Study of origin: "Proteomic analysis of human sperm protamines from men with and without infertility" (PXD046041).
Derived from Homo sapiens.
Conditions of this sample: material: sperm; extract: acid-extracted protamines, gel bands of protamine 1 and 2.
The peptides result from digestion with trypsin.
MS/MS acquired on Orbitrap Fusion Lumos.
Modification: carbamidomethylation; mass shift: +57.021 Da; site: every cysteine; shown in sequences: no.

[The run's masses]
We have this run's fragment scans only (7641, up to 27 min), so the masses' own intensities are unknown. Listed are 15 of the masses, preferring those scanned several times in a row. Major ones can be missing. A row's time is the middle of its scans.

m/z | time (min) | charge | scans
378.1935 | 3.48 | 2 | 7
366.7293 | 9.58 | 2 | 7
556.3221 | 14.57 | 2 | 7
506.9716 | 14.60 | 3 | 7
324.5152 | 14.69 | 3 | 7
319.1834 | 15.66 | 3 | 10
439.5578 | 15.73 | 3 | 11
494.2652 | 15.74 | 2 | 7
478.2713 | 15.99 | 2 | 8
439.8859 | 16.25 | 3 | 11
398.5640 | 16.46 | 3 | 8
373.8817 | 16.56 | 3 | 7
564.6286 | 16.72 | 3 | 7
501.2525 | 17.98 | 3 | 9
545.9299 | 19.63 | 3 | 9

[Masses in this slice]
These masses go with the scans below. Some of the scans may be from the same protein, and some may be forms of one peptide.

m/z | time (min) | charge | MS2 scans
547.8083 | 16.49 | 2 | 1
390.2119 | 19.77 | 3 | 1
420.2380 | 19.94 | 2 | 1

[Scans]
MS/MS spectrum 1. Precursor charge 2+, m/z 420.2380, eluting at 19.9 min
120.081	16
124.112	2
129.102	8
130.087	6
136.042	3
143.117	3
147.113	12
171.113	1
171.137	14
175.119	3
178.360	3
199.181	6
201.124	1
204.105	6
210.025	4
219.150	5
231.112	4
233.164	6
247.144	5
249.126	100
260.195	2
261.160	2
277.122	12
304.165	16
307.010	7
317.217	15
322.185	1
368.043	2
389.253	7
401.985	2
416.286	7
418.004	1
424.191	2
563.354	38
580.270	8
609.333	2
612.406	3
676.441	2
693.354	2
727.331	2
What it could be:
1. M[Dioxidation]IFVGIK (90%)
Assignments: 120.081: imm F; 129.102: y1-H2O; 130.087: y1-NH3; 136.042: a1; 143.117: int. GI-CO; 147.113: y1; 171.113: int. GI; 219.150: int. FV-CO; 233.164: int. IF-CO; 247.144: int. FV; 249.126: a2; 260.195: y2; 261.160: int. IF; 277.122: b2; 304.165: int. FVG; 317.217: y3; 416.286: y4; 424.191: b3; 563.354: y5; 580.270: b5; 676.441: y6; 693.354: b6

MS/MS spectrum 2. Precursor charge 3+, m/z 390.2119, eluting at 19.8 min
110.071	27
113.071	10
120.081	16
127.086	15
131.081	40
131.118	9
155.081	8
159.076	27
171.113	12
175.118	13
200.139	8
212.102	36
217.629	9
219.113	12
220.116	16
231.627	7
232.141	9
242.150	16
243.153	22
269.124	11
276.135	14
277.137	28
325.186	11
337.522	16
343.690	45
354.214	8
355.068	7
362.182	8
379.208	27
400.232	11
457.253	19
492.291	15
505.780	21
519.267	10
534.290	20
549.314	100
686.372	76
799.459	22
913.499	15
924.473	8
What it could be:
1. TGPNLHGLFGR (99%)
Assignments: 110.071: imm H; 120.081: imm F; 127.086: int. GP-CO; 131.081: a2; 155.081: int. GP; 159.076: b2; 171.113: int. GL; 175.118: y1; 212.102: int. PN; 232.141: y2; 269.124: int. GPN; 325.186: int. PNL; 337.522: y9^3; 343.690: y6^2; 362.182: y3-NH3; 379.208: y3; 400.232: y7^2; 457.253: y8^2; 492.291: y4; 505.780: y9^2; 519.267: int. PNLHG; 534.290: y10^2; 549.314: y5; 686.372: y6; 799.459: y7; 913.499: y8

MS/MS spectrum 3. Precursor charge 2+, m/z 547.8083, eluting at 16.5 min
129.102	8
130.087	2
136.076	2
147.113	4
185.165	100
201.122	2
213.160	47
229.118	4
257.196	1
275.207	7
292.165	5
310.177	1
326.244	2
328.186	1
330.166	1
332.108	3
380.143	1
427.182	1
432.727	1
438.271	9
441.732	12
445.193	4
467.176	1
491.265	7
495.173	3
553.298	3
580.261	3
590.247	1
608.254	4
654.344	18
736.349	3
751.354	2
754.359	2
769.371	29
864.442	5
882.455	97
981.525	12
What it could be:
1. LVSEVEYKK (99%)
Assignments: 129.102: y1-H2O; 130.087: y1-NH3; 136.076: imm Y; 147.113: y1; 185.165: a2; 201.122: int. EV-CO; 213.160: b2; 229.118: int. EV; 257.196: y2-H2O; 275.207: y2; 292.165: int. YK; 432.727: y7-H2O^2; 438.271: y3; 441.732: y7^2; 445.193: int. SEVE; 491.265: y8^2; 864.442: y7-H2O; 882.455: y7; 981.525: y8

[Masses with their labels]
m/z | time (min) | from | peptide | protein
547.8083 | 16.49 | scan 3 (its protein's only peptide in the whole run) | LVSEVEYKK | NRAP (rests on one peptide)
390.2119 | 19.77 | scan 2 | TGPNLHGLFGR | CYCS
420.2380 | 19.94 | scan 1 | M[Dioxidation]IFVGIK | CYCS

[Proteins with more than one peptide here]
- Scans 1 and 2: 2 peptides of Cytochrome c (CYCS, P99999). These scans cover residues 29-39 and 81-87 of its 105 residues.